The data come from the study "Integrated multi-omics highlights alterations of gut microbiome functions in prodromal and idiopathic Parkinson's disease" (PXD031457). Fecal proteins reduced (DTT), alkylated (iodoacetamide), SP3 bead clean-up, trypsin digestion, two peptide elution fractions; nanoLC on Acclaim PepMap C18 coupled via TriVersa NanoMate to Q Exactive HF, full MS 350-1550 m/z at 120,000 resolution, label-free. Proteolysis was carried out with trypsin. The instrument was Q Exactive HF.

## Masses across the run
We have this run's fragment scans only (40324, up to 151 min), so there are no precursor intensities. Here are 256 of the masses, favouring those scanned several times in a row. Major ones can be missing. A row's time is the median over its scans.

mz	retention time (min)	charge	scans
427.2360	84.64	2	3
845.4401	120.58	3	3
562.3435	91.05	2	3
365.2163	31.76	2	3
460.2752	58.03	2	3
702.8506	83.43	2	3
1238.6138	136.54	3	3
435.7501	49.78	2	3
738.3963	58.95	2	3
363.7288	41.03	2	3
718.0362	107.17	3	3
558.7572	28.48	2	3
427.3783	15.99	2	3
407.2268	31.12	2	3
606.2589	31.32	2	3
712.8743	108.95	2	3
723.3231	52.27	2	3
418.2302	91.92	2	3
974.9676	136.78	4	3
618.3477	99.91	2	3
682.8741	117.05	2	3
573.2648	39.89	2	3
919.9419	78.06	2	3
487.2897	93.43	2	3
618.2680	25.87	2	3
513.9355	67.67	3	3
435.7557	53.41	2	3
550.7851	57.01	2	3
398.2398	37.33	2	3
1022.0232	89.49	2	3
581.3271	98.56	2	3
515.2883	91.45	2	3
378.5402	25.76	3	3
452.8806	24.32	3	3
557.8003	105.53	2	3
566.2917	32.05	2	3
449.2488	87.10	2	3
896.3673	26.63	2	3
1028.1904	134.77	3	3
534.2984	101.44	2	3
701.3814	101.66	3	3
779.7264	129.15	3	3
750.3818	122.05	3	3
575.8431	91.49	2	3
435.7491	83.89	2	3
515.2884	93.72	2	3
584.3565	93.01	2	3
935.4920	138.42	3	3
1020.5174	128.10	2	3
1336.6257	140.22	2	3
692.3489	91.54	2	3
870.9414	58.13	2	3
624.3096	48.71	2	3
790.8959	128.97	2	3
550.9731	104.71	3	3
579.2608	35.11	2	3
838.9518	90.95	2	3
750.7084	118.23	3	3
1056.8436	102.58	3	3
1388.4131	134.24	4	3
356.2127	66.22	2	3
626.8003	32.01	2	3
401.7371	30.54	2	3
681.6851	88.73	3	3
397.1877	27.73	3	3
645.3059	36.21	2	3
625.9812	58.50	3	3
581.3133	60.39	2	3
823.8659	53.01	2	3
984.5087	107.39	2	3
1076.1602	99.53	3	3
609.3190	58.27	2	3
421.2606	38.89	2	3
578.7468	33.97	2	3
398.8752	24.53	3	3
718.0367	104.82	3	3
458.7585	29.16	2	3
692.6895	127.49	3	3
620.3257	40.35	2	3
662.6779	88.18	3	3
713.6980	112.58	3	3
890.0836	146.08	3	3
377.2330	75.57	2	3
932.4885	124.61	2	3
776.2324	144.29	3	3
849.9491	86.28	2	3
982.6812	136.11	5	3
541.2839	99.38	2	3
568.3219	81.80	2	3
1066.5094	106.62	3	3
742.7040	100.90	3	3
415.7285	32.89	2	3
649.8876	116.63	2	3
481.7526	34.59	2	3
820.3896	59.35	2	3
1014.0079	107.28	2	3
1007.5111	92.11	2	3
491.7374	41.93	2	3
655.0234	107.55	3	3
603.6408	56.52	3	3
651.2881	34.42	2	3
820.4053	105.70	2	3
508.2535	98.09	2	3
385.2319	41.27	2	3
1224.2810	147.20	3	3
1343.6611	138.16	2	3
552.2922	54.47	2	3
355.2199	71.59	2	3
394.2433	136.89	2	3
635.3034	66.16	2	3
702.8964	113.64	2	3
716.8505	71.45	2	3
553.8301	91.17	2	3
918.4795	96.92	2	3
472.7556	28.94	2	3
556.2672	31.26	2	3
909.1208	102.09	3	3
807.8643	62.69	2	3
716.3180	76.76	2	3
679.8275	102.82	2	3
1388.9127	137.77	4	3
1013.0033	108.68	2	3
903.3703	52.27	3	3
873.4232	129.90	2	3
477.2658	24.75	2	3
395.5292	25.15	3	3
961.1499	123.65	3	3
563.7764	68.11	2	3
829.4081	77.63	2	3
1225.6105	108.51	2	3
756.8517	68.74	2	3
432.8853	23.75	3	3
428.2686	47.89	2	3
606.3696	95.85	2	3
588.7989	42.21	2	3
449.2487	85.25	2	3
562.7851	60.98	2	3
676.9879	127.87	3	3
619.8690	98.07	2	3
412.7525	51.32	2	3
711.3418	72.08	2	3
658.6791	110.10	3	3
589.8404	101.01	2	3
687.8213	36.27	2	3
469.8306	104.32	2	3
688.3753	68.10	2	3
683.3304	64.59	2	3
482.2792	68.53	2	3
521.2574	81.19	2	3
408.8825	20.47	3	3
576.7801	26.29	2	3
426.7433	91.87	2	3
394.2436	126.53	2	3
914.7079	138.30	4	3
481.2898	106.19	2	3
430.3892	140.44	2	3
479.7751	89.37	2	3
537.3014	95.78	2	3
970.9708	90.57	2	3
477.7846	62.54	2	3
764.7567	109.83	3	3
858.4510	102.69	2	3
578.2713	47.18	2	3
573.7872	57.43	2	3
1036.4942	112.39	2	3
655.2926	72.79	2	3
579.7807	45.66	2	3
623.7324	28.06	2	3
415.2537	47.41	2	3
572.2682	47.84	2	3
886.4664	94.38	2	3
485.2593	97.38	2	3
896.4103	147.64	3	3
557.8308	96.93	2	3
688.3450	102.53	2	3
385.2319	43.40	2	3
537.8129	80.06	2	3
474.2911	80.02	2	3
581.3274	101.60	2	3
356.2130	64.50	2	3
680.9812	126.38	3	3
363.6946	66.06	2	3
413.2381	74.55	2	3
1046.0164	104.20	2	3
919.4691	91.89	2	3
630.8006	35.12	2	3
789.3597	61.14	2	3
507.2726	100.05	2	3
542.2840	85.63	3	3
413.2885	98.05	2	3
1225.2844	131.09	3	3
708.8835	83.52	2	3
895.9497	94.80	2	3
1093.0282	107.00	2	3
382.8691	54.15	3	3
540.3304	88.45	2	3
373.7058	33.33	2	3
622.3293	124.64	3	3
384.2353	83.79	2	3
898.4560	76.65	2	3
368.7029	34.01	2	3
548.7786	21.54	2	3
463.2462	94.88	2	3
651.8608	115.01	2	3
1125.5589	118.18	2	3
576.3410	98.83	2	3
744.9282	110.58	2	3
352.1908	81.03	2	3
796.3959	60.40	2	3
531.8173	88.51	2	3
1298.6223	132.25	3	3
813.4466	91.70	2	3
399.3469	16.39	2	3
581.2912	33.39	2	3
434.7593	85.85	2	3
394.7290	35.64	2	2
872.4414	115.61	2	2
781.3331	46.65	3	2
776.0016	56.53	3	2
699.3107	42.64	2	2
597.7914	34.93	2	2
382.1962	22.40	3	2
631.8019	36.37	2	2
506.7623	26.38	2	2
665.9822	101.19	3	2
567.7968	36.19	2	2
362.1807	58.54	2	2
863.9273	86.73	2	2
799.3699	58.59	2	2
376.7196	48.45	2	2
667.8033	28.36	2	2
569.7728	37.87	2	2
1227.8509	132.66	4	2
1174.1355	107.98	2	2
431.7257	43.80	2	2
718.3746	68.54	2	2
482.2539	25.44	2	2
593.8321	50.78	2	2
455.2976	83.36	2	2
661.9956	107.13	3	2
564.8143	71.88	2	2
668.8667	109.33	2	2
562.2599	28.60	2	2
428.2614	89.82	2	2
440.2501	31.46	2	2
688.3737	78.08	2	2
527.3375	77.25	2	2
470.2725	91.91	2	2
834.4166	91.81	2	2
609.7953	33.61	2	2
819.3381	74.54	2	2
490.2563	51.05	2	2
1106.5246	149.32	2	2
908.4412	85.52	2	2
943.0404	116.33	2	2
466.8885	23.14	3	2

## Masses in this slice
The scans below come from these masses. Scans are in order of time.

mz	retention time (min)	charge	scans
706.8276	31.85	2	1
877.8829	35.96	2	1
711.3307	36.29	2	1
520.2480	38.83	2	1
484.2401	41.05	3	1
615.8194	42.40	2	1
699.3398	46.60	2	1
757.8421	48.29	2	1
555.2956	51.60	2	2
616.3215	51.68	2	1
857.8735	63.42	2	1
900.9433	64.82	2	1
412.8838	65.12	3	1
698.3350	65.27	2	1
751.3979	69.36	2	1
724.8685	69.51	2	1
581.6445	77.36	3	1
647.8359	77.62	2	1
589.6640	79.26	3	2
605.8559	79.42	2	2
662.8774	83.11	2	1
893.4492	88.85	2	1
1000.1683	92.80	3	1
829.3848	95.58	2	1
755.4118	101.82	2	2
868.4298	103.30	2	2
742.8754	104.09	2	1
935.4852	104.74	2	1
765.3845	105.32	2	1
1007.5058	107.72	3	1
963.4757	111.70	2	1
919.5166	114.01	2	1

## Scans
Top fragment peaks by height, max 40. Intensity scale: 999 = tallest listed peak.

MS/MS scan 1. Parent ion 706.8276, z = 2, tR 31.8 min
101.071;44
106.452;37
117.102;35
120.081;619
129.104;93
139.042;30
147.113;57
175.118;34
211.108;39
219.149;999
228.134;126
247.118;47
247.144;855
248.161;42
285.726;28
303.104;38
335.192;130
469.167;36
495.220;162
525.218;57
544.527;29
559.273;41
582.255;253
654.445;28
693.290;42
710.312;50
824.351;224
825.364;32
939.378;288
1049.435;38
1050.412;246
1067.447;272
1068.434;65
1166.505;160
Peptide: VFVQDNQSC[+57.0215]STK, high, 99%
Assigned peaks:
Q immonium: 101.07
F immonium: 120.08
y1-18: 129.10
y1: 147.11
a2: 219.15
int. VQ: 228.13
b2: 247.14
y2: 248.16
y3: 335.19
y4: 495.22
y9-18^2: 525.22
y5: 582.26
y6-17: 693.29
y6: 710.31
y7: 824.35
y7 13C: 825.36
y8: 939.38
y9-18: 1049.44
y9-17: 1050.41
y9: 1067.45
y9 13C: 1068.43
y10: 1166.51

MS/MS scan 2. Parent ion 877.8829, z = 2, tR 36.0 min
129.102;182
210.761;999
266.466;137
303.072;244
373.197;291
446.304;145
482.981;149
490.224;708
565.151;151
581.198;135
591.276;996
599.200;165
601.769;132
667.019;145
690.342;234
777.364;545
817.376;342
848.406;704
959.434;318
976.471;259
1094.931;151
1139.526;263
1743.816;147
Peptide: N[+0.9840]GSNQNYQASVTGGNDK, medium, 75%; alternatively NGSN[+0.9840]QNYQASVTGGNDK, very low, 10%; alternatively none of these, very low, 15%
Assigned peaks (best match):
y1-18: 129.10
y5: 490.22
y6: 591.28
b6-17: 599.20
y7: 690.34
y8: 777.36
y9: 848.41
y10-17: 959.43
y10: 976.47
y11: 1139.53

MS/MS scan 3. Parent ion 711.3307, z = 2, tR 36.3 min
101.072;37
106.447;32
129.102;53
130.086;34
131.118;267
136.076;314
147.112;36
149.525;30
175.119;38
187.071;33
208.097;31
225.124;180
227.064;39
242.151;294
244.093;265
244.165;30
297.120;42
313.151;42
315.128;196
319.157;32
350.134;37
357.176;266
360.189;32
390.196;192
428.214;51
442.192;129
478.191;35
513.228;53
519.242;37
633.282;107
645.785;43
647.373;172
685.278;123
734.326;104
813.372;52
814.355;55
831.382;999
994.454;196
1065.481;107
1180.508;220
Peptide: IQDAYPTNEAGDK, high, 99%
Assigned peaks:
Q immonium: 101.07
y1-18: 129.10
y1-17: 130.09
Y immonium: 136.08
y1: 147.11
int. DA: 187.07
b2-17: 225.12
b2: 242.15
int. QD: 244.09
int. PTN: 313.15
int. QDA: 315.13
y3: 319.16
int. DAY: 350.13
b3: 357.18
y4: 390.20
b4: 428.21
int. PTNE: 442.19
int. QDAY: 478.19
int. PTNEA: 513.23
y5: 519.24
y6: 633.28
y12-18^2: 645.79
y7: 734.33
y8-18: 813.37
y8-17: 814.36
y8: 831.38
y9: 994.45
y10: 1065.48
y11: 1180.51

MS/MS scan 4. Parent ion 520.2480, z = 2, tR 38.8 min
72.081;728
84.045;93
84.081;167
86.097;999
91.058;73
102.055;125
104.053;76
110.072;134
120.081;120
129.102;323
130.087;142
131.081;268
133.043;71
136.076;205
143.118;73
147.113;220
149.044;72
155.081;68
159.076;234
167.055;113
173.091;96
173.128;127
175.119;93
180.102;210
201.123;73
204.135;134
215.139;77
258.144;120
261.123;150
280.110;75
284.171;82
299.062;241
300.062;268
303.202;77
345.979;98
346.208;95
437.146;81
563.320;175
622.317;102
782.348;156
Peptide: SAVC[+57.0215]FEAQK, high, 99%
Assigned peaks:
V immonium: 72.08
E-18 immonium: 84.05
K-17 immonium: 84.08
E immonium: 102.06
F immonium: 120.08
y1-18: 129.10
y1-17: 130.09
a2: 131.08
C(cam) immonium: 133.04
y1: 147.11
b2: 159.08
b3: 258.14
y3: 346.21
int. C[+57.0215]FE: 437.15
y5: 622.32
y6: 782.35

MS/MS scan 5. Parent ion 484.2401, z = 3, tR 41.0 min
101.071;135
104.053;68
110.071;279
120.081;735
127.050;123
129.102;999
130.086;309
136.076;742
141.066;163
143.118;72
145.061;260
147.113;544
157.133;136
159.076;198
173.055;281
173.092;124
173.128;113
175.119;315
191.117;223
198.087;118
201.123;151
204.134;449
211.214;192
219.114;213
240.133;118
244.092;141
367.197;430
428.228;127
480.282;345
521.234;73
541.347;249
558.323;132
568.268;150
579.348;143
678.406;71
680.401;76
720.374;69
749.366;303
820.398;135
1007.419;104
Peptide: no peptide assigned

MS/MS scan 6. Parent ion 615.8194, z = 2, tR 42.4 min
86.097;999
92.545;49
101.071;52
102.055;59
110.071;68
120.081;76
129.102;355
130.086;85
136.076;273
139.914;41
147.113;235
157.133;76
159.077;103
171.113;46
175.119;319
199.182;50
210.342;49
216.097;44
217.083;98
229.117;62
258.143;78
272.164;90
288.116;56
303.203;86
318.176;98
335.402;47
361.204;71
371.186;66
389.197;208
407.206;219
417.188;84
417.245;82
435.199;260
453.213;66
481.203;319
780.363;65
Peptide: not identified

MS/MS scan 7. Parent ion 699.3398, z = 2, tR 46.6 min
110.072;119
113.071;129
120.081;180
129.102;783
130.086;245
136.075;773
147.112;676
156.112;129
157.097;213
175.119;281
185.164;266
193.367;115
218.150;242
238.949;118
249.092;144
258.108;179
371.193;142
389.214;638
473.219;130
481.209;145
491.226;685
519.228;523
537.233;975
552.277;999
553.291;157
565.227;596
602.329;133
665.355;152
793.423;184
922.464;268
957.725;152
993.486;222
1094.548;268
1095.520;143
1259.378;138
Peptide: VGM[+15.9949]TAEQIYGNAK, high, 98%
Assigned peaks:
a2: 129.10
y1-17: 130.09
Y immonium: 136.08
y1: 147.11
b2: 157.10
y2: 218.15
int. M[+15.9949]T: 249.09
int. EQ: 258.11
int. EQI: 371.19
y4: 389.21
y5: 552.28
y6: 665.36
y7: 793.42
y8: 922.46
y10: 1094.55

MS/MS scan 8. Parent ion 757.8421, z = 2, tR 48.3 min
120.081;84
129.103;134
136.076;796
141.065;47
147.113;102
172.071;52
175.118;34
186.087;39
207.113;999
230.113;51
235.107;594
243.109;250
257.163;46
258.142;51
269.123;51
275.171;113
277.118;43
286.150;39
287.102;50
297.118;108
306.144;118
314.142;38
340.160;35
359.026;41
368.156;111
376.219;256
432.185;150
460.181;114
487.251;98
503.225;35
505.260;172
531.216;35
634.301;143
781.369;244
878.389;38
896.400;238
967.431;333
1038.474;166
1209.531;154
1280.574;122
Peptide: AYAGNAADFEETQK, high, 99%
Assigned peaks:
F immonium: 120.08
y1-18: 129.10
Y immonium: 136.08
y1: 147.11
int. GN: 172.07
int. NA: 186.09
a2: 207.11
int. TQ: 230.11
b2: 235.11
int. AGN: 243.11
y2-18: 257.16
y2-17: 258.14
y2: 275.17
int. FE: 277.12
b3: 306.14
int. AGNA: 314.14
y3: 376.22
b5-17: 460.18
y4-18: 487.25
y4: 505.26
b6-17: 531.22
y5: 634.30
y6: 781.37
y7-18: 878.39
y7: 896.40
y8: 967.43
y9: 1038.47
y11: 1209.53
y12: 1280.57

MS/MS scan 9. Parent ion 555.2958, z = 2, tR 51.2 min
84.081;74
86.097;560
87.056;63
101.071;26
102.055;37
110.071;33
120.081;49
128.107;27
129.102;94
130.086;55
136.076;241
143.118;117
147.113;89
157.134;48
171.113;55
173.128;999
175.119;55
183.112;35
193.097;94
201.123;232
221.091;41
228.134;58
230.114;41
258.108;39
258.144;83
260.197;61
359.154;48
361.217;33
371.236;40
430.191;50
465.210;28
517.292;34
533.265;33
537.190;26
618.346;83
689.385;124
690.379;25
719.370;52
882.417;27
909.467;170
Peptide: SLGYATQEIK, high, 99%
Assigned peaks:
K-17 immonium: 84.08
L/I immonium: 86.10
Q immonium: 101.07
E immonium: 102.06
y1-18: 129.10
y1-17: 130.09
Y immonium: 136.08
int. LG-28: 143.12
y1: 147.11
int. LG: 171.11
a2: 173.13
b2-18: 183.11
int. GY-28: 193.10
b2: 201.12
int. GY: 221.09
int. TQ: 230.11
int. QE: 258.11
b3: 258.14
y2: 260.20
int. TQE: 359.15
int. ATQE: 430.19
y5: 618.35
y6: 689.39
y6 13C: 690.38
y8: 909.47

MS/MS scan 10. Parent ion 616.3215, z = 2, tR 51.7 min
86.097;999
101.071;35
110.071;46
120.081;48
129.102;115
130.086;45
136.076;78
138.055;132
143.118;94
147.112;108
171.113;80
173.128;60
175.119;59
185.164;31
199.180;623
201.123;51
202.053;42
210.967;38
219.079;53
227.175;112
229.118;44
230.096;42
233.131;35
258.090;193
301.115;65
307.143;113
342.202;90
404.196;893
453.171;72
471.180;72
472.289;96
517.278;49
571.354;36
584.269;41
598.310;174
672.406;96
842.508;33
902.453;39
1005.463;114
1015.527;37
Peptide: LIDANSTIPC[+57.0215]K, high, 99%
Assigned peaks:
L/I immonium: 86.10
y1-18: 129.10
y1-17: 130.09
y1: 147.11
a2: 199.18
int. ID-28: 201.12
b2: 227.18
int. ID: 229.12
int. PC[+57.0215]-28: 230.10
int. PC[+57.0215]: 258.09
int. DAN: 301.12
y2: 307.14
b3: 342.20
y3: 404.20
y4: 517.28
y9: 1005.46

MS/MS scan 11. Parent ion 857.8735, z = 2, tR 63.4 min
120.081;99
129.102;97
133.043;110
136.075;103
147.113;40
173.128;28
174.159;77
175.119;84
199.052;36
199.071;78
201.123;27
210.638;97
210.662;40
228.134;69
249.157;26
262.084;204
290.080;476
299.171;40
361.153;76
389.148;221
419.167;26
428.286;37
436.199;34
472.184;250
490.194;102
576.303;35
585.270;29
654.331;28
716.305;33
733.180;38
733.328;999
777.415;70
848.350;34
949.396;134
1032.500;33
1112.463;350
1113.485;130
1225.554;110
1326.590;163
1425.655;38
Peptide: C[+57.0215]EVTIYTDPAEC[+57.0215]TR, high, 99%
Assigned peaks:
a1: 133.04
Y immonium: 136.08
int. VT-28: 173.13
y1: 175.12
int. VT: 201.12
a2: 262.08
b2: 290.08
a3: 361.15
b3: 389.15
y3-17: 419.17
y3: 436.20
b4-18: 472.18
b4: 490.19
b5-18: 585.27
y6-17: 716.31
y6: 733.33
y7: 848.35
y8: 949.40
y9: 1112.46
y10: 1225.55
y11: 1326.59
y12: 1425.66

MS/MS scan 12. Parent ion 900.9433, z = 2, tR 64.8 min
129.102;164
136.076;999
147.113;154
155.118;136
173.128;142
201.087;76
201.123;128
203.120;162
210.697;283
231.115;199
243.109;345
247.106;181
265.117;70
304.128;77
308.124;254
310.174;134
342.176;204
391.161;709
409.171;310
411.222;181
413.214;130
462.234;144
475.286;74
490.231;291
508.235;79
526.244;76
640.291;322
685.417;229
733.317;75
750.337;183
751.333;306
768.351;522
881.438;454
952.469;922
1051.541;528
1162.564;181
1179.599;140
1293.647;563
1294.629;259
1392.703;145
Peptide: SGYTVNQVAIQNDTYK, high, 99%
Assigned peaks:
y1-18: 129.10
Y immonium: 136.08
y1: 147.11
int. TV-28: 173.13
int. TV: 201.12
int. NQ: 243.11
int. YT-18: 247.11
int. YT: 265.12
b3: 308.12
y2: 310.17
int. VNQ: 342.18
b4-18: 391.16
b4: 409.17
y3: 411.22
int. NQVA: 413.21
b5-18: 490.23
b5: 508.24
y4: 526.24
y5: 640.29
b7-17: 733.32
b7: 750.34
y6-17: 751.33
y6: 768.35
y7: 881.44
y8: 952.47
y9: 1051.54
y10-17: 1162.56
y10: 1179.60
y11: 1293.65
y11 13C: 1294.63
y12: 1392.70

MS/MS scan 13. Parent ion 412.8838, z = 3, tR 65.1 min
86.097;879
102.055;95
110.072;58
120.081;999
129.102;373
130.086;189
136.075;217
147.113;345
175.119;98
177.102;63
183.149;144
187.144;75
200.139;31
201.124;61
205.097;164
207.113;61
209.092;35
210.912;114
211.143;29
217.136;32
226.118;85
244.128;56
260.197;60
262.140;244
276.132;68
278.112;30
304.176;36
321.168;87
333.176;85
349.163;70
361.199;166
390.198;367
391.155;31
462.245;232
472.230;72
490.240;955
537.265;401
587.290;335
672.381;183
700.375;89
Peptide: RFGEPIFGADK, high, 99%
Assigned peaks:
L/I immonium: 86.10
E immonium: 102.06
F immonium: 120.08
y1-18: 129.10
y1-17: 130.09
y1: 147.11
int. FG-28: 177.10
int. PI-28: 183.15
int. FG: 205.10
int. PI: 211.14
y2-18: 244.13
y2: 262.14
int. FGA: 276.13
b2: 304.18
y3: 333.18
b3: 361.20
y4: 390.20
int. FGAD: 391.16
a4: 462.25
b4-18: 472.23
b4: 490.24
y5: 537.27
b5: 587.29
a6: 672.38
b6: 700.38

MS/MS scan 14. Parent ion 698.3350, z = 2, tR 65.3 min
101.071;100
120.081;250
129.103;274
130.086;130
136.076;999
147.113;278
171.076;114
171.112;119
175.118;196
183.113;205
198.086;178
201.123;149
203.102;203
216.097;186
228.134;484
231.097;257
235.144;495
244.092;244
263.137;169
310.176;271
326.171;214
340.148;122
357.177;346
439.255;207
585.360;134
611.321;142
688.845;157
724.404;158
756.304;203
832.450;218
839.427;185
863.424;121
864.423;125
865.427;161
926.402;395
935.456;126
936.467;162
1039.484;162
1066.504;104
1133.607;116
Peptide: INELGLSEDDYK, high, 99%
Assigned peaks:
y1-18: 129.10
y1-17: 130.09
Y immonium: 136.08
y1: 147.11
int. LG: 171.11
int. LS-18: 183.11
int. LS: 201.12
int. NE-28: 216.10
b2: 228.13
int. NE: 244.09
y2: 310.18
b3-17: 340.15
b3: 357.18
y6: 756.30
y8: 926.40
y9: 1039.48

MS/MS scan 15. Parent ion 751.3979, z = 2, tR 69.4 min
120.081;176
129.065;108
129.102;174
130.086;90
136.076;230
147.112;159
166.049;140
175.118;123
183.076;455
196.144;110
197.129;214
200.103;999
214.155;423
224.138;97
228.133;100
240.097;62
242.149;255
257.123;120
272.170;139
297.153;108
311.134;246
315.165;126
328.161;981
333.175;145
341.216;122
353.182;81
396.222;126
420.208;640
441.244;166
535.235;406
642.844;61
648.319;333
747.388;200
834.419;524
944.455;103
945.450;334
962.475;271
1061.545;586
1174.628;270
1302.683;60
Peptide: AQQIVQSVIDSGEK, high, 99%
Assigned peaks:
y1-18: 129.10
y1-17: 130.09
y1: 147.11
b2-17: 183.08
b2: 200.10
int. QI-28: 214.16
int. VQ: 228.13
int. QI: 242.15
int. QQ: 257.12
b3-17: 311.13
y3-18: 315.17
b3: 328.16
y3: 333.18
int. QIV: 341.22
y4: 420.21
b4: 441.24
y5: 535.24
y12-18^2: 642.84
y6: 648.32
y7: 747.39
y8: 834.42
y9-17: 945.45
y9: 962.48
y10: 1061.55
y11: 1174.63
y12: 1302.68

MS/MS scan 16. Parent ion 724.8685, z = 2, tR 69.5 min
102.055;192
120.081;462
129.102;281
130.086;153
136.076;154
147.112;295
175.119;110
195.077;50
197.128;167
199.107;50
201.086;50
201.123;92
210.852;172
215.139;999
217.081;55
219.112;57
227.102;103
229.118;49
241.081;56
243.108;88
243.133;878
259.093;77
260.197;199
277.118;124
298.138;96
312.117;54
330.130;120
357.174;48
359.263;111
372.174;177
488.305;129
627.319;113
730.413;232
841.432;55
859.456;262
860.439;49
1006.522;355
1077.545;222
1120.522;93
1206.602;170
Peptide: LEEAFENQEVLK, high, 99%
Assigned peaks:
E immonium: 102.06
F immonium: 120.08
y1-18: 129.10
y1-17: 130.09
y1: 147.11
int. EA: 201.09
int. EV-28: 201.12
a2: 215.14
int. AF: 219.11
int. EV: 229.12
int. EE-18: 241.08
int. NQ: 243.11
b2: 243.13
int. EE: 259.09
y2: 260.20
int. FE: 277.12
int. EEA-18: 312.12
int. EEA: 330.13
int. QEV: 357.17
y3: 359.26
b3: 372.17
y4: 488.31
y6: 730.41
y7-18: 841.43
y7: 859.46
y8: 1006.52
y9: 1077.55
y10: 1206.60

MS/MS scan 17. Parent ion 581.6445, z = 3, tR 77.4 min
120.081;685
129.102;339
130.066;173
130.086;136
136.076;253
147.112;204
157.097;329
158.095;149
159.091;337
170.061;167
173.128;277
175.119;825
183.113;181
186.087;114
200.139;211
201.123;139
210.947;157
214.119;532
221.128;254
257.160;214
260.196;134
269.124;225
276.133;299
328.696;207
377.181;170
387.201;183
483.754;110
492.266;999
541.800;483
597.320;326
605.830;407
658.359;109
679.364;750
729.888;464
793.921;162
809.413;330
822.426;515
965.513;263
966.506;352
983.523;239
Peptide: VGGATFQVPTEIRPDR, high, 99%
Assigned peaks:
F immonium: 120.08
a2: 129.10
b2: 157.10
y1-17: 158.10
y1: 175.12
int. GGA: 186.09
b3: 214.12
int. FQ: 276.13
y5^2: 328.70
int. TFQ: 377.18
y3: 387.20
y8-17^2: 483.75
y8^2: 492.27
y9^2: 541.80
y10-17^2: 597.32
y10^2: 605.83
y11^2: 679.36
y12^2: 729.89
y14^2: 793.92
y15^2: 822.43
y8-18: 965.51
y8-17: 966.51
y8: 983.52

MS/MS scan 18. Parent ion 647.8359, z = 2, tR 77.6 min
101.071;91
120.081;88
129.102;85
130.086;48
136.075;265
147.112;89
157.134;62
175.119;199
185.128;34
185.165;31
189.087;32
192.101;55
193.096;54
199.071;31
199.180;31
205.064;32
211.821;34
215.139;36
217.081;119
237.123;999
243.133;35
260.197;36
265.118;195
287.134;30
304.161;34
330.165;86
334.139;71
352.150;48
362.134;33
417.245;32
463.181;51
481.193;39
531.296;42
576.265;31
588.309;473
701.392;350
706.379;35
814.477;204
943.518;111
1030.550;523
Peptide: TYSELIGNIER, high, 99%
Assigned peaks:
Y immonium: 136.08
y1: 175.12
int. SE-28: 189.09
int. SE-18: 199.07
int. EL-28: 215.14
int. SE: 217.08
a2: 237.12
int. EL: 243.13
b2: 265.12
y2-17: 287.13
y2: 304.16
int. SEL: 330.17
b3-18: 334.14
b3: 352.15
y3: 417.25
b4-18: 463.18
b4: 481.19
b5-18: 576.27
y5: 588.31
y6: 701.39
y7: 814.48
y8: 943.52
y9: 1030.55

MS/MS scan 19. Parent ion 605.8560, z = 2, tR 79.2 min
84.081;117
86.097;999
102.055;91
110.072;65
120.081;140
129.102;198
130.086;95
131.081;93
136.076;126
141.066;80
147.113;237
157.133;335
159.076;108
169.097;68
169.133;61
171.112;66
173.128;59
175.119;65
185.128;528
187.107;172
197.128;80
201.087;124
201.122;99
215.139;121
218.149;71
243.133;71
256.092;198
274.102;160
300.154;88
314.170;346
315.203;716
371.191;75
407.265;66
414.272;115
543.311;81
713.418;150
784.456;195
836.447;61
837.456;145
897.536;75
Peptide: IAELGIQELPK, fairly high, 85%; alternatively none of these, very low, 15%
Assigned peaks:
K-17 immonium: 84.08
L/I immonium: 86.10
E immonium: 102.06
y1-18: 129.10
y1-17: 130.09
y1: 147.11
a2: 157.13
int. LG: 171.11
b2: 185.13
int. AE: 201.09
int. EL-28: 215.14
int. EL: 243.13
int. ELG: 300.15
b3: 314.17
int. IQE: 371.19
y7: 784.46
b8-18: 836.45
y8: 897.54

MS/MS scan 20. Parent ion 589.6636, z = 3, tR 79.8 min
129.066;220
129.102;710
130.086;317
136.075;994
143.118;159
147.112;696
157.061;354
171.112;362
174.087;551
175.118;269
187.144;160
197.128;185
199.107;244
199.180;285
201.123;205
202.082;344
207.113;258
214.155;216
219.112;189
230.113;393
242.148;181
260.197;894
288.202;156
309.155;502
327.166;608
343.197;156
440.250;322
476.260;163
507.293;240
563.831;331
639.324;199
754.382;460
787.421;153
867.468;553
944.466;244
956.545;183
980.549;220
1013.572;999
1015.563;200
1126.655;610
Peptide: NSPTQIIGGTIRPGDLK, fairly high, 90%
Assigned peaks:
y1-18: 129.10
y1-17: 130.09
y1: 147.11
a2: 174.09
b2: 202.08
y2: 260.20
int. PTQ-18: 309.16
int. PTQ: 327.17
int. TQI: 343.20
int. PTQI: 440.25
y10^2: 507.29
y11^2: 563.83
y9: 956.55
y10: 1013.57
y11: 1126.66

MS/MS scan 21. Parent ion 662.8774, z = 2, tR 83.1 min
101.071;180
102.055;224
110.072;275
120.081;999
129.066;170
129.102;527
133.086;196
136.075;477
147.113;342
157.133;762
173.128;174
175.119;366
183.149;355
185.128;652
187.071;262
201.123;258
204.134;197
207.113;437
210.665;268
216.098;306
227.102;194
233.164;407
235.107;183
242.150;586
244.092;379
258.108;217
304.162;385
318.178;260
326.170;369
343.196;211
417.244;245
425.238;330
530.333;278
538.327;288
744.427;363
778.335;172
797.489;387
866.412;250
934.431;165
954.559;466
Peptide: LAGEPVDILVNGK, high, 99%
Assigned peaks:
E immonium: 102.06
y1-18: 129.10
y1: 147.11
a2: 157.13
b2: 185.13
y2: 204.13
b3: 242.15
int. AGE: 258.11
y3: 318.18
int. EPV: 326.17
y4: 417.24
int. PVDI: 425.24
y5: 530.33
int. PVDIL: 538.33
y9: 954.56

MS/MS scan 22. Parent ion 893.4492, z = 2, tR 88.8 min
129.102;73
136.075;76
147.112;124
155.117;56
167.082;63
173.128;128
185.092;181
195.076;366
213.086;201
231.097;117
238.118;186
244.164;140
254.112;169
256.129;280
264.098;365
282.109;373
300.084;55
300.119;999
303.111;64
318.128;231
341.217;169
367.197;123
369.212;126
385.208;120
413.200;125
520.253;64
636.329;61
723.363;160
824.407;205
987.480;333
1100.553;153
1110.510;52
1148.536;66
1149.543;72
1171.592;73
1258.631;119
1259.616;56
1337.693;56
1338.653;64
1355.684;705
Peptide: ETSIPSAIYTSNEFVK, high, 99%
Assigned peaks:
y1-18: 129.10
Y immonium: 136.08
y1: 147.11
int. PS-18: 167.08
int. PS: 185.09
b2-18: 213.09
b2: 231.10
int. PSA-18: 238.12
int. PSA: 256.13
b3-18: 300.12
b3: 318.13
int. IPSA: 369.21
int. SIPS: 385.21
b4-18: 413.20
y5: 636.33
y6: 723.36
y7: 824.41
y8: 987.48
y9: 1100.55
y10: 1171.59
y11: 1258.63
y11 13C: 1259.62
y12-18: 1337.69
y12-17: 1338.65
y12: 1355.68

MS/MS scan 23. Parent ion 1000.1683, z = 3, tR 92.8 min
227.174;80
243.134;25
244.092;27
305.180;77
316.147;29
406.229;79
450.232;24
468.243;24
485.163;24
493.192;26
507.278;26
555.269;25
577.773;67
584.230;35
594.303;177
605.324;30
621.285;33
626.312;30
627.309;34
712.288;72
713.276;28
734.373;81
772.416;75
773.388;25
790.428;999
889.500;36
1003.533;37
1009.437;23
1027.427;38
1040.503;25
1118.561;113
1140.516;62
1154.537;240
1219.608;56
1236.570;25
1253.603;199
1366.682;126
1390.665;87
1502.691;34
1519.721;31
Peptide: IIQDYKDYDVLIEGNTDNVPVSTTSAK, high, 99%
Assigned peaks:
b2: 227.17
int. IE: 243.13
int. QD: 244.09
y3: 305.18
y4: 406.23
int. DYDV: 493.19
y5: 507.28
b9^2: 577.77
y6: 594.30
b10^2: 627.31
y8-18: 772.42
y8-17: 773.39
y8: 790.43
y9: 889.50
y10: 1003.53
y11: 1118.56
b9: 1154.54
y12: 1219.61
b10-17: 1236.57
b10: 1253.60
b11: 1366.68
y14: 1390.67
y15-17: 1502.69
y15: 1519.72

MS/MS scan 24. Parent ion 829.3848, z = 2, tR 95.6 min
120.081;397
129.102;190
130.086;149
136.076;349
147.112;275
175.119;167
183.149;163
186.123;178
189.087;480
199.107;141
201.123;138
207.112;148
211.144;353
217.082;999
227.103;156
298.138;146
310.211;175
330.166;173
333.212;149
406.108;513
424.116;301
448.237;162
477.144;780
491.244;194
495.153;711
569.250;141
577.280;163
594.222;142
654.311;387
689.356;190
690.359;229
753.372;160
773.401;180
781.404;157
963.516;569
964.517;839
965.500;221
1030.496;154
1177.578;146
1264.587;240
Peptide: SELSFEQM[+15.9949]LEDSVK, high, 99%
Assigned peaks:
F immonium: 120.08
y1-18: 129.10
y1-17: 130.09
y1: 147.11
a2: 189.09
b2: 217.08
b3: 330.17
y3: 333.21
y4: 448.24
y5: 577.28
y6: 690.36
y7-64: 773.40
y9-64: 1030.50
y10-64: 1177.58
y11-64: 1264.59

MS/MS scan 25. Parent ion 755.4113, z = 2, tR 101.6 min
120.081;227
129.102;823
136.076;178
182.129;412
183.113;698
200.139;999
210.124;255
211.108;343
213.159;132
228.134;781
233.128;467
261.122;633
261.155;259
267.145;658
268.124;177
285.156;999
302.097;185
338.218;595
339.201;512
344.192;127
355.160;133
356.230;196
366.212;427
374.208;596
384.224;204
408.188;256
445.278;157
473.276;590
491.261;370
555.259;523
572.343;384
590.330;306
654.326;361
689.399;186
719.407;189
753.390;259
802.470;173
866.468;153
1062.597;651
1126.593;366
Peptide: QVGVPYIVVFM[+15.9949]NK, high, 99%
Assigned peaks:
F immonium: 120.08
y1-18: 129.10
Y immonium: 136.08
a2: 200.14
b2-18: 210.12
b2-17: 211.11
int. IV: 213.16
b2: 228.13
int. PY-28: 233.13
int. PY: 261.12
y2: 261.16
b3-18: 267.15
b3: 285.16
y3-64: 344.19
a4: 356.23
b4-18: 366.21
int. PYI: 374.21
b4: 384.22
y3: 408.19
int. VPYI: 473.28
y4-64: 491.26
y4: 555.26
int. PYIVV: 572.34
y5-64: 590.33
y5: 654.33
y6-64: 689.40
int. PYIVVF: 719.41
y6: 753.39
y7-64: 802.47
y9-64: 1062.60
y9: 1126.59

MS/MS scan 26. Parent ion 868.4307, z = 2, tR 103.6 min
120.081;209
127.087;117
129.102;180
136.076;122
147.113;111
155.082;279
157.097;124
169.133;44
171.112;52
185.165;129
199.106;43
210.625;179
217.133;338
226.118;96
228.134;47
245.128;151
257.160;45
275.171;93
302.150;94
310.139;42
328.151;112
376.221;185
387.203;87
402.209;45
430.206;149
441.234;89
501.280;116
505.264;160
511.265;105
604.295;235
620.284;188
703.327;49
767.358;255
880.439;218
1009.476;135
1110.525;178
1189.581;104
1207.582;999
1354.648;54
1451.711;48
Peptide: VGAGPFPTELFDETGAK, high, 99%
Assigned peaks:
F immonium: 120.08
int. GP-28: 127.09
a2: 129.10
y1: 147.11
int. GP: 155.08
b2: 157.10
int. PT-28: 171.11
int. PT: 199.11
int. PF-28: 217.13
int. AGP: 226.12
b3: 228.13
int. PF: 245.13
y3-18: 257.16
y3: 275.17
int. GPF: 302.15
int. PTE-18: 310.14
int. PTE: 328.15
y4: 376.22
int. PTEL: 441.23
y5: 505.26
b6-18: 511.27
y11^2: 604.30
y6: 620.28
int. PTELFD: 703.33
y7: 767.36
y8: 880.44
y9: 1009.48
y10: 1110.53
y11-18: 1189.58
y11: 1207.58
y12: 1354.65
y13: 1451.71

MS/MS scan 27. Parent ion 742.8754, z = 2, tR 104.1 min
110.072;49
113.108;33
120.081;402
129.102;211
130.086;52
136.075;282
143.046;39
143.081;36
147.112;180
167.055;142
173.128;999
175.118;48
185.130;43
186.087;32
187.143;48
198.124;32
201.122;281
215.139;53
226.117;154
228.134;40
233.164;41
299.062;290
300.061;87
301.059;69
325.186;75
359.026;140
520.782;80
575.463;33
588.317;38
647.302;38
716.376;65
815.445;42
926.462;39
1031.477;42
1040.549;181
Peptide: SLEDPQVQFFFK, medium, 75%; alternatively SIEDPQVQFFFK, very low, 25%
Assigned peaks (best match):
F immonium: 120.08
y1-18: 129.10
y1-17: 130.09
y1: 147.11
a2: 173.13
int. PQ-28: 198.12
b2: 201.12
int. PQ: 226.12
int. QV: 228.13
int. PQV: 325.19
y8^2: 520.78
y4: 588.32
y5: 716.38
y6: 815.45
y8: 1040.55

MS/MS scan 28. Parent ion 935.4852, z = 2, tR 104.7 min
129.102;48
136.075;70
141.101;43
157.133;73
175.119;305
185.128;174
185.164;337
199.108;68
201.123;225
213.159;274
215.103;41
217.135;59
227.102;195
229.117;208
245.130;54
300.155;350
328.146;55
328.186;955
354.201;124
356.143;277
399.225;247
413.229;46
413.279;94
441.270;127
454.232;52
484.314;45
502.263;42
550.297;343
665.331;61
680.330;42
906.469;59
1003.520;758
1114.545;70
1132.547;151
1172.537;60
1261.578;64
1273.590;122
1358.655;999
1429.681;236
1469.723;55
Peptide: LVDIAPEEPGAIDFIDR, high, 99%
Assigned peaks:
int. IA-28: 157.13
y1: 175.12
int. IA: 185.13
a2: 185.16
int. PE-28: 199.11
int. DI-28: 201.12
b2: 213.16
int. VD: 215.10
int. PE: 227.10
int. DI: 229.12
int. DIA: 300.16
b3: 328.19
int. PEE: 356.14
int. VDIA: 399.23
a4: 413.28
b4: 441.27
int. PGAID: 454.23
y9^2: 502.26
y4: 550.30
y5: 665.33
y8: 906.47
y9: 1003.52
y10-18: 1114.55
y12: 1358.66
y13: 1429.68

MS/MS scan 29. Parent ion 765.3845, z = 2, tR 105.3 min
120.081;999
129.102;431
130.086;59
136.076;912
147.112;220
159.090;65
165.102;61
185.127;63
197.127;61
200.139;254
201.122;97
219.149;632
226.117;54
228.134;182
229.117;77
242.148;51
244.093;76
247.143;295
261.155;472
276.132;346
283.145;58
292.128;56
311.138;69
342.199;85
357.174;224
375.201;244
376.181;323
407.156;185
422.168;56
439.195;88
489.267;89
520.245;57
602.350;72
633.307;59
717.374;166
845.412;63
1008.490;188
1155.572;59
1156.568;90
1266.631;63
Peptide: VFQFYQDLIDNK, high, 99%
Assigned peaks:
F immonium: 120.08
y1-18: 129.10
y1-17: 130.09
Y immonium: 136.08
y1: 147.11
int. DL-28: 201.12
a2: 219.15
int. DL: 229.12
int. QD: 244.09
b2: 247.14
y2: 261.16
int. FQ: 276.13
int. FY-28: 283.15
int. YQ: 292.13
int. FY: 311.14
int. DLI: 342.20
int. QDL: 357.17
b3: 375.20
y3: 376.18
int. YQD: 407.16
int. QFY: 439.20
y4: 489.27
int. YQDL: 520.25
y5: 602.35
y10-18^2: 633.31
y6: 717.37
y8: 1008.49
y9: 1155.57

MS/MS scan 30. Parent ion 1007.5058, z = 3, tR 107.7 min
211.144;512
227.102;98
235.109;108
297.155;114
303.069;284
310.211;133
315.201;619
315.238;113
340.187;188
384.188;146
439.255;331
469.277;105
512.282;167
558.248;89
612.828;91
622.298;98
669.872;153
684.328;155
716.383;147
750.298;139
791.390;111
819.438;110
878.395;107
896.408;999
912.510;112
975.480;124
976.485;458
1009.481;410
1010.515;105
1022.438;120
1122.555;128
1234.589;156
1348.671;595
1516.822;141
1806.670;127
Peptide: YASIC[+57.0215]QQNGIVPIVEPEILPDGDHDLK, fairly high, 90%
Assigned peaks:
b2: 235.11
int. IVP: 310.21
int. PEI: 340.19
int. PIVE: 439.26
y4: 512.28
y6: 684.33
y8-18: 878.40
y8: 896.41
y9: 1009.48
b9: 1022.44
b11: 1234.59
y12: 1348.67

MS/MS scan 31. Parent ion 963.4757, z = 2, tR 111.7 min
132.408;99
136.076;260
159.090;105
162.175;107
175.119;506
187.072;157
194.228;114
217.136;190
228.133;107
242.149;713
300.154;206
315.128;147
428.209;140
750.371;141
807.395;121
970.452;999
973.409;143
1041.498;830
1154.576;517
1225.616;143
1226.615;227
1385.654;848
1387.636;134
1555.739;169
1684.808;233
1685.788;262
Peptide: IQEGIC[+57.0215]ALAGYGEIFER, high, 99%
Assigned peaks:
Y immonium: 136.08
y1: 175.12
int. EG: 187.07
b2: 242.15
int. EGI: 300.15
int. QEG: 315.13
b4: 428.21
y6: 750.37
y8: 970.45
y9: 1041.50
y10: 1154.58
y11: 1225.62
y12: 1385.65
y14: 1555.74
y15: 1684.81
y15 13C: 1685.79

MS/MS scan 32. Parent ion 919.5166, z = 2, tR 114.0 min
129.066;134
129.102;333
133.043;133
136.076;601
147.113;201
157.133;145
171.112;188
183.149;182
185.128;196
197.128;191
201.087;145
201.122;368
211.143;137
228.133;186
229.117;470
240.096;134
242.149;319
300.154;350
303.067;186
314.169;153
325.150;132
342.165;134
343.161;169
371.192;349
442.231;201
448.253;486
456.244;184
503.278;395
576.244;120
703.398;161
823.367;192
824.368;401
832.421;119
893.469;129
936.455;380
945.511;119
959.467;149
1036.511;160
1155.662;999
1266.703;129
Peptide: AAVEALQPIIETVGGIEK, high, 99%
Assigned peaks:
y1-18: 129.10
y1: 147.11
int. GGI: 228.13
b3: 242.15
int. AVE: 300.15
int. EAL: 314.17
b4: 371.19
b5: 442.23
y5: 503.28
y7: 703.40
y9: 945.51
y11: 1155.66
y12-17: 1266.70

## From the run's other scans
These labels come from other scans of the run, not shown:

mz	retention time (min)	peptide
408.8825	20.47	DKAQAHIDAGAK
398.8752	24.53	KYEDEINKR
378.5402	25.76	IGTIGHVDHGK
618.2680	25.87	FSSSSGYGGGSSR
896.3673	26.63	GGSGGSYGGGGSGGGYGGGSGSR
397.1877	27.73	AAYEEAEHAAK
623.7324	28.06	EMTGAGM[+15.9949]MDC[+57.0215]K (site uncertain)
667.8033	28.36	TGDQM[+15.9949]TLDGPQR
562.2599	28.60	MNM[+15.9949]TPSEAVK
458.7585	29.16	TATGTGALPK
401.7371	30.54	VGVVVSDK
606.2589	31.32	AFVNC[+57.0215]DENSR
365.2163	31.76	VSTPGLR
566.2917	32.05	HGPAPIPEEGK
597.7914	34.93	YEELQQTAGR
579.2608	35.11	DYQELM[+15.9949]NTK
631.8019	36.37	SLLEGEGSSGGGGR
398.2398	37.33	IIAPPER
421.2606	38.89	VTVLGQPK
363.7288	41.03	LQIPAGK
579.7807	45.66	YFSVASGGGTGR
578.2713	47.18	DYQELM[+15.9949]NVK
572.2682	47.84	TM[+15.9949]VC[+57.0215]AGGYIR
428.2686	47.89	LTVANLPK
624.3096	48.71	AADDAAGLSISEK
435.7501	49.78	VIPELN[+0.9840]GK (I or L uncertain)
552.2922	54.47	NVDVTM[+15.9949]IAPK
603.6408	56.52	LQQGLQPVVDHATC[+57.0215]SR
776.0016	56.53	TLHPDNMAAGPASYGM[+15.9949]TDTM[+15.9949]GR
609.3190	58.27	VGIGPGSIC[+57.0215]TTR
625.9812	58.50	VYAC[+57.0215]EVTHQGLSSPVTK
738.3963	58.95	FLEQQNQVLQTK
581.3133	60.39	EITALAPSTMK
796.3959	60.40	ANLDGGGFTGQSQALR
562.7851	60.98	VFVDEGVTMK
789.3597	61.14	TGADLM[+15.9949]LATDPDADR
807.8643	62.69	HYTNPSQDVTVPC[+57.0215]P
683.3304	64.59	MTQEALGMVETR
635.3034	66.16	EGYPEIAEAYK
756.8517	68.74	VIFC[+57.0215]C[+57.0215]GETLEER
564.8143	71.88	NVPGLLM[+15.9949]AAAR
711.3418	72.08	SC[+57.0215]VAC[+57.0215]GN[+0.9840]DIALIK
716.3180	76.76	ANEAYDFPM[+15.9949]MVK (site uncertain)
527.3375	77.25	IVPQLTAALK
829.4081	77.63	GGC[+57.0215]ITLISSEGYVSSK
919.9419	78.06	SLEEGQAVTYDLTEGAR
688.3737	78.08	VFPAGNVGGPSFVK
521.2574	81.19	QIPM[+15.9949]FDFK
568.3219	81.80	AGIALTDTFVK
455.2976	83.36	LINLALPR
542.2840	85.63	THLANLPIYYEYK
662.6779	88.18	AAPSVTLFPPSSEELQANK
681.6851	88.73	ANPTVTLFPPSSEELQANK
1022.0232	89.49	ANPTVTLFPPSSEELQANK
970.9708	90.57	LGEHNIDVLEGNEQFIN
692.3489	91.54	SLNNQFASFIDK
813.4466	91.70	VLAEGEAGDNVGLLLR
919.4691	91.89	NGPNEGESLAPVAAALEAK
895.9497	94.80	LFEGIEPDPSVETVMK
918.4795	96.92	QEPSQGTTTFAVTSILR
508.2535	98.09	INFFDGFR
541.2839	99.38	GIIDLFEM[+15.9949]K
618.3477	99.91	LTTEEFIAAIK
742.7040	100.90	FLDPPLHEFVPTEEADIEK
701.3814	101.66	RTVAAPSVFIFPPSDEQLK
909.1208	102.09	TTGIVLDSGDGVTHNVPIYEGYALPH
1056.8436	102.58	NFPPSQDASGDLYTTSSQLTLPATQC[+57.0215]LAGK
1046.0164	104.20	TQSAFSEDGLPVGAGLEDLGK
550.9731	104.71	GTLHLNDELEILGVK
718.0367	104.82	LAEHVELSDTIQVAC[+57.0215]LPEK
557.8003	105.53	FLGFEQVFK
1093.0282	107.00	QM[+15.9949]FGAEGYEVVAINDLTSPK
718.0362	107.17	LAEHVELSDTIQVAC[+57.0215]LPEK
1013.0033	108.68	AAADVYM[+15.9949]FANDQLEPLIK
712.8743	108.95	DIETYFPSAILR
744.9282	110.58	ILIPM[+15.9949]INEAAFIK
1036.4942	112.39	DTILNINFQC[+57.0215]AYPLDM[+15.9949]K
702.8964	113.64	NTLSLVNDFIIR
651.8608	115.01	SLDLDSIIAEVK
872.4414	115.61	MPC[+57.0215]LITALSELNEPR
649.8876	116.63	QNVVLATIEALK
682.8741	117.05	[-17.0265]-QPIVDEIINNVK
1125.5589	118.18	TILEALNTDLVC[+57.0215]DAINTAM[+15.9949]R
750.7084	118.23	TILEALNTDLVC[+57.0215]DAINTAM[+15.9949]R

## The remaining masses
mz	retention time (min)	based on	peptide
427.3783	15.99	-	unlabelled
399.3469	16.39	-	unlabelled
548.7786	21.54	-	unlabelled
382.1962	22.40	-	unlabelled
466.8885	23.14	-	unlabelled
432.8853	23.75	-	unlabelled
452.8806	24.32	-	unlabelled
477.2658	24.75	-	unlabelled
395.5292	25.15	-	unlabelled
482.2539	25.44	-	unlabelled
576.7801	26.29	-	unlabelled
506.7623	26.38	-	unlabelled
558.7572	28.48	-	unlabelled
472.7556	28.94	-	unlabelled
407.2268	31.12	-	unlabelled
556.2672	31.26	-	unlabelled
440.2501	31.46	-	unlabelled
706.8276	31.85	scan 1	VFVQDNQSC[+57.0215]STK
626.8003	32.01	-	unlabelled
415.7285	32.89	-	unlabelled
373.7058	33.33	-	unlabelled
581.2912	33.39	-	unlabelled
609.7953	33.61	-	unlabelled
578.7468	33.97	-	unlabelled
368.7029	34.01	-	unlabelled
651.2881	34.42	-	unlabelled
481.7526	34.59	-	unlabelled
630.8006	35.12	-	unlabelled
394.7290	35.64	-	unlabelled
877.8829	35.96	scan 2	N[+0.9840]GSNQNYQASVTGGNDK (uncertain)
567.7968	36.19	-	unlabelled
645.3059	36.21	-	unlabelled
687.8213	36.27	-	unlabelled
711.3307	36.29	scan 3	IQDAYPTNEAGDK
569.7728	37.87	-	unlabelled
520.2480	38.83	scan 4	SAVC[+57.0215]FEAQK
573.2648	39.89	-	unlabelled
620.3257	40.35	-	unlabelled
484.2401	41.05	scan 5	unlabelled
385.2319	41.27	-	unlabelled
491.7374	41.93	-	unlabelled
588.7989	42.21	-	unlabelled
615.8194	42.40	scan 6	unlabelled
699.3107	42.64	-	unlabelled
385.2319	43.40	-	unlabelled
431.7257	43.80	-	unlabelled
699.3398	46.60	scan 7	VGM[+15.9949]TAEQIYGNAK
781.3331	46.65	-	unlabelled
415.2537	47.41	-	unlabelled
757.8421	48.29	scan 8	AYAGNAADFEETQK
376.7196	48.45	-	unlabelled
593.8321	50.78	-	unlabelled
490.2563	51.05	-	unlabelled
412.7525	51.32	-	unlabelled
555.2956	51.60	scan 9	SLGYATQEIK
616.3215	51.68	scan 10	LIDANSTIPC[+57.0215]K
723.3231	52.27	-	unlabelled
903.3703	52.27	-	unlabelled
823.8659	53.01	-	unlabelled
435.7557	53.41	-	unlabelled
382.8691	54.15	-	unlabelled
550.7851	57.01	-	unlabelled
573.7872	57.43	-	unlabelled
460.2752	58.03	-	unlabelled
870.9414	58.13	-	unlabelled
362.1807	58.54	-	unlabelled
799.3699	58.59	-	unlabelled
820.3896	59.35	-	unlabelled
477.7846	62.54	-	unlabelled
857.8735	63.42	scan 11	C[+57.0215]EVTIYTDPAEC[+57.0215]TR
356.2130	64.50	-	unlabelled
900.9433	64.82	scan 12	SGYTVNQVAIQNDTYK
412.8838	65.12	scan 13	RFGEPIFGADK
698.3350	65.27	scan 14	INELGLSEDDYK
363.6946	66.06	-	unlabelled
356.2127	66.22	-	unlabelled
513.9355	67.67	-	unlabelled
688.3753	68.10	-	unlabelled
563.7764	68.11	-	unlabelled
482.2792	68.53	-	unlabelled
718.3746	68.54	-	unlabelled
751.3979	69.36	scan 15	AQQIVQSVIDSGEK
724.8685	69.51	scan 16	LEEAFENQEVLK
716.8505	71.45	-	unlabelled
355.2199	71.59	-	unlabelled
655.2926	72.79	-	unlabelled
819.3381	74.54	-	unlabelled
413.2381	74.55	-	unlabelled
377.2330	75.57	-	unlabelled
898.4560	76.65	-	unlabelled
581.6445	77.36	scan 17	VGGATFQVPTEIRPDR
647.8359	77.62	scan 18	TYSELIGNIER
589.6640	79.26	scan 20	NSPTQIIGGTIRPGDLK
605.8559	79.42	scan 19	IAELGIQELPK
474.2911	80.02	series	likely an ethoxylated polymer, one of a series with steps of C2H4O
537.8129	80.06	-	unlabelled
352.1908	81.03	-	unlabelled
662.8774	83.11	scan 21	LAGEPVDILVNGK
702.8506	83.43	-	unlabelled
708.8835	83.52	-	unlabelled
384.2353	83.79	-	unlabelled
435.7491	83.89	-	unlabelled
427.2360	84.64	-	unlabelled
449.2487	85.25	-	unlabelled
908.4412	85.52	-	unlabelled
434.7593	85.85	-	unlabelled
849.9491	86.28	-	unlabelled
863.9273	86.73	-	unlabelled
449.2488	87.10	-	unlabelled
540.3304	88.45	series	likely an ethoxylated polymer, one of a series with steps of C2H4O
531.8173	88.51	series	likely an ethoxylated polymer, one of a series with steps of C2H4O
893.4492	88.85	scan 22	ETSIPSAIYTSNEFVK
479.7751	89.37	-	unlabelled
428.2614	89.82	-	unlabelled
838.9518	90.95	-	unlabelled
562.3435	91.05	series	likely an ethoxylated polymer, one of a series with steps of C2H4O
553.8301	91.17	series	likely an ethoxylated polymer, one of a series with steps of C2H4O
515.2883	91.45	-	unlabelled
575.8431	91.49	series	likely an ethoxylated polymer, one of a series with steps of C2H4O
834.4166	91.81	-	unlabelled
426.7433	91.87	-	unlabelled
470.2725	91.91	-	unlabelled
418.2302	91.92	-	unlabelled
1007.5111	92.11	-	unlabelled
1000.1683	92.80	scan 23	IIQDYKDYDVLIEGNTDNVPVSTTSAK
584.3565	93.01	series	likely an ethoxylated polymer, one of a series with steps of C2H4O
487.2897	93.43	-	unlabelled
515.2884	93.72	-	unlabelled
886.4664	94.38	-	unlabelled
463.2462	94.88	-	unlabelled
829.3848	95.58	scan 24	SELSFEQM[+15.9949]LEDSVK
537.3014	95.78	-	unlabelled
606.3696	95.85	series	likely an ethoxylated polymer, one of a series with steps of C2H4O
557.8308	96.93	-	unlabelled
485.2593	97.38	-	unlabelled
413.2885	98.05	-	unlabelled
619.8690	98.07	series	likely an ethoxylated polymer, one of a series with steps of C2H4O
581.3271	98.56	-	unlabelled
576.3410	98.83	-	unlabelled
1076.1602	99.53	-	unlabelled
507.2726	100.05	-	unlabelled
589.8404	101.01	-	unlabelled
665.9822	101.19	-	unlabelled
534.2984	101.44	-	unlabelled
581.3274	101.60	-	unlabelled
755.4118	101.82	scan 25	QVGVPYIVVFM[+15.9949]NK
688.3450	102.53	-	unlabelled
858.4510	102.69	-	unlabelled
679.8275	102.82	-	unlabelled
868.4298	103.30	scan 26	VGAGPFPTELFDETGAK
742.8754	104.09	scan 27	SLEDPQVQFFFK (I or L uncertain)
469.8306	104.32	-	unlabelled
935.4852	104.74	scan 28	LVDIAPEEPGAIDFIDR
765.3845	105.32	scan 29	VFQFYQDLIDNK
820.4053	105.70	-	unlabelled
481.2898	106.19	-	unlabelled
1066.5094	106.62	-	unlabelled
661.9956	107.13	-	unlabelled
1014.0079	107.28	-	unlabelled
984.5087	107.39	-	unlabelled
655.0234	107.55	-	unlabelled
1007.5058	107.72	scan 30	YASIC[+57.0215]QQNGIVPIVEPEILPDGDHDLK
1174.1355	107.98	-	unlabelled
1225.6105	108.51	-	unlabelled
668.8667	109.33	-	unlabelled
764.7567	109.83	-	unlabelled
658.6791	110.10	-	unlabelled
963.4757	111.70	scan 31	IQEGIC[+57.0215]ALAGYGEIFER
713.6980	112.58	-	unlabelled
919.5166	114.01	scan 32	AAVEALQPIIETVGGIEK
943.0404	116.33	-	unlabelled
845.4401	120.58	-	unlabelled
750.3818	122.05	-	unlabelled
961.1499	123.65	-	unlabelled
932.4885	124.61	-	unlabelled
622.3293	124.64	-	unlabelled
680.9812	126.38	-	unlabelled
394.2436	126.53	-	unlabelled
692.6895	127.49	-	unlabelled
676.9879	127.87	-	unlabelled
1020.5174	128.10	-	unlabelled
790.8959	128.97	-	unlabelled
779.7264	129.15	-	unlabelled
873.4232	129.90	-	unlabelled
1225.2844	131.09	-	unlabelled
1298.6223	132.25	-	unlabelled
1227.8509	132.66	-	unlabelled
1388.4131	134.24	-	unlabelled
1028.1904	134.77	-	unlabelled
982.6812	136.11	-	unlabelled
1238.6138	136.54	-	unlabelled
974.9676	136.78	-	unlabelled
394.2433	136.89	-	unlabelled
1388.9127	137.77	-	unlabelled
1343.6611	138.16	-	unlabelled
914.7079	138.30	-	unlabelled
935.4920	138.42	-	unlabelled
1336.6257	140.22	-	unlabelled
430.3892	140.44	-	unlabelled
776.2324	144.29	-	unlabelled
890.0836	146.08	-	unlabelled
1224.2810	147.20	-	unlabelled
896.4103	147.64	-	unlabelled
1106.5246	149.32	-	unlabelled